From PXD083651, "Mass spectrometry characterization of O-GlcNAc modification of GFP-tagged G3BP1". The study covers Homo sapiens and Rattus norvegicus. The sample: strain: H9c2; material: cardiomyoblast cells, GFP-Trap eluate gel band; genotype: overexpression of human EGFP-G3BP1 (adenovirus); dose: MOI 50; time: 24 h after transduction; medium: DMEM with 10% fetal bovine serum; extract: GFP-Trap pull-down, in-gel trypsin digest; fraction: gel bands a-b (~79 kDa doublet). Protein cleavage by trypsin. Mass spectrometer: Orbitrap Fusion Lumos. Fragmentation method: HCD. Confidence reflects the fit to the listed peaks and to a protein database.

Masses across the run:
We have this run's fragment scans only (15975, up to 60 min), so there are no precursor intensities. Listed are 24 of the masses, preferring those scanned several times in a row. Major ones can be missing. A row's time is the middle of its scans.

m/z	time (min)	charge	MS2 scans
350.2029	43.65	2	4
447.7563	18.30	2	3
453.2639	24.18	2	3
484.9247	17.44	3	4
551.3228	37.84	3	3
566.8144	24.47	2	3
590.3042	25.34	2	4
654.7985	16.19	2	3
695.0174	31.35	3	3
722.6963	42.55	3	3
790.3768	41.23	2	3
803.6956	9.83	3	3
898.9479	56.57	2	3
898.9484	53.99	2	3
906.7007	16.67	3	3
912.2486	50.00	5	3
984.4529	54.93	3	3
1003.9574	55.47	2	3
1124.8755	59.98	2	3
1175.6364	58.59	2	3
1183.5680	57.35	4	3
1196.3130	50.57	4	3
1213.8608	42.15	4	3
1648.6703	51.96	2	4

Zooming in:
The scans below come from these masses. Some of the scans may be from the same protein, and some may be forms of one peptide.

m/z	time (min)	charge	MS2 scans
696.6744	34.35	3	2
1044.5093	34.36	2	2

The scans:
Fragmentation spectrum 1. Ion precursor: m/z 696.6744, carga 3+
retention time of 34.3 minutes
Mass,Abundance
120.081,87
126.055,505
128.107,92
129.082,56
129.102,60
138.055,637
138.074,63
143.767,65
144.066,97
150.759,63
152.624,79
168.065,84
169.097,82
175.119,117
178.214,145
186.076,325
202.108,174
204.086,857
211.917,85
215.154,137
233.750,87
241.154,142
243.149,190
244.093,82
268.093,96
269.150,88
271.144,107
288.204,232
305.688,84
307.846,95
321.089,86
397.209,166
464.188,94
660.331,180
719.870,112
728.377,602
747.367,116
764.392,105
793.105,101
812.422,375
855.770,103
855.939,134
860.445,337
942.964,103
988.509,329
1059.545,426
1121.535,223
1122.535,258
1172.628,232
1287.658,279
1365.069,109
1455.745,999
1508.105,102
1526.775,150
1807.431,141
Fragment annotation:
138.06  oxonium HexNAc fragment
144.07  oxonium HexNAc fragment
168.07  oxonium HexNAc-2H2O
169.10  int. PA
175.12  y1
186.08  oxonium HexNAc-H2O
204.09  oxonium HexNAc
244.09  b3-H2O
288.20  y2
397.21  int. PADI
660.33  y5
719.87  y13-NH3(2+)
728.38  y13(2+)
812.42  y15(2+)
855.94  y16(2+)
860.45  y7
942.96  Y0(2+)
988.51  y8
1059.55  y9
1172.63  y10
1287.66  y11
1455.75  y13
1526.78  y14
Ranking:
1) SSSPAPADIAQTVQEDLR + O-linked sugar of composition HexNAc1 (+203.079 Da) (site open)	90%
Source protein: Ras GTPase-activating protein-binding protein 1 (G3BP1, Q13283, Homo sapiens)

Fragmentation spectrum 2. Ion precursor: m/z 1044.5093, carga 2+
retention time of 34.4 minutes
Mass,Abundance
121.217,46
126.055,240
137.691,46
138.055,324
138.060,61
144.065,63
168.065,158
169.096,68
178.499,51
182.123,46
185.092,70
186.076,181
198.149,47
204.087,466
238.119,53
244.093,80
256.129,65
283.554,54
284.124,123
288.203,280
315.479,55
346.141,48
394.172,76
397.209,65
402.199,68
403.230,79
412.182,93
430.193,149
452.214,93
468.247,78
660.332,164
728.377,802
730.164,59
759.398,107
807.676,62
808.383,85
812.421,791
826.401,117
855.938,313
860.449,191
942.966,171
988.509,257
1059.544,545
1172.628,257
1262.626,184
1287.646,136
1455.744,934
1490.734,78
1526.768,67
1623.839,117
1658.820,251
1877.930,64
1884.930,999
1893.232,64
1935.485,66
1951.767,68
Fragment annotation:
138.06  oxonium HexNAc fragment
144.07  oxonium HexNAc fragment
168.07  oxonium HexNAc-2H2O
169.10  int. PA
185.09  int. SP
186.08  oxonium HexNAc-H2O
204.09  oxonium HexNAc
238.12  int. SPA-H2O
244.09  b3-H2O
256.13  int. SPA
284.12  int. PAD
288.20  y2
397.21  int. PADI
402.20  a5
403.23  y3
412.18  b5-H2O
430.19  b5
452.21  int. PAPAD
468.25  int. PADIA
660.33  y5
728.38  y13(2+)
759.40  y6
808.38  b9-H2O
812.42  y15(2+)
826.40  b9
855.94  y16(2+)
860.45  y7
942.97  Y0(2+)
988.51  y8
1059.54  y9
1172.63  y10
1287.65  y11
1455.74  y13
1623.84  y15
1884.93  Y0
Ranking:
1) SSSPAPADIAQTVQEDLR with O-linked sugar of composition HexNAc1 (+203.079 Da) (unlocalised)	90%
Source protein: Ras GTPase-activating protein-binding protein 1 (G3BP1, Q13283, Homo sapiens)

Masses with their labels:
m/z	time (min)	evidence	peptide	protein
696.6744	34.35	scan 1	SSSPAPADIAQTVQEDLR with O-linked sugar of composition HexNAc1 (+203.079 Da); the site is not settled	G3BP1
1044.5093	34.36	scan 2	SSSPAPADIAQTVQEDLR with O-linked sugar of composition HexNAc1 (+203.079 Da) (unlocalised)	G3BP1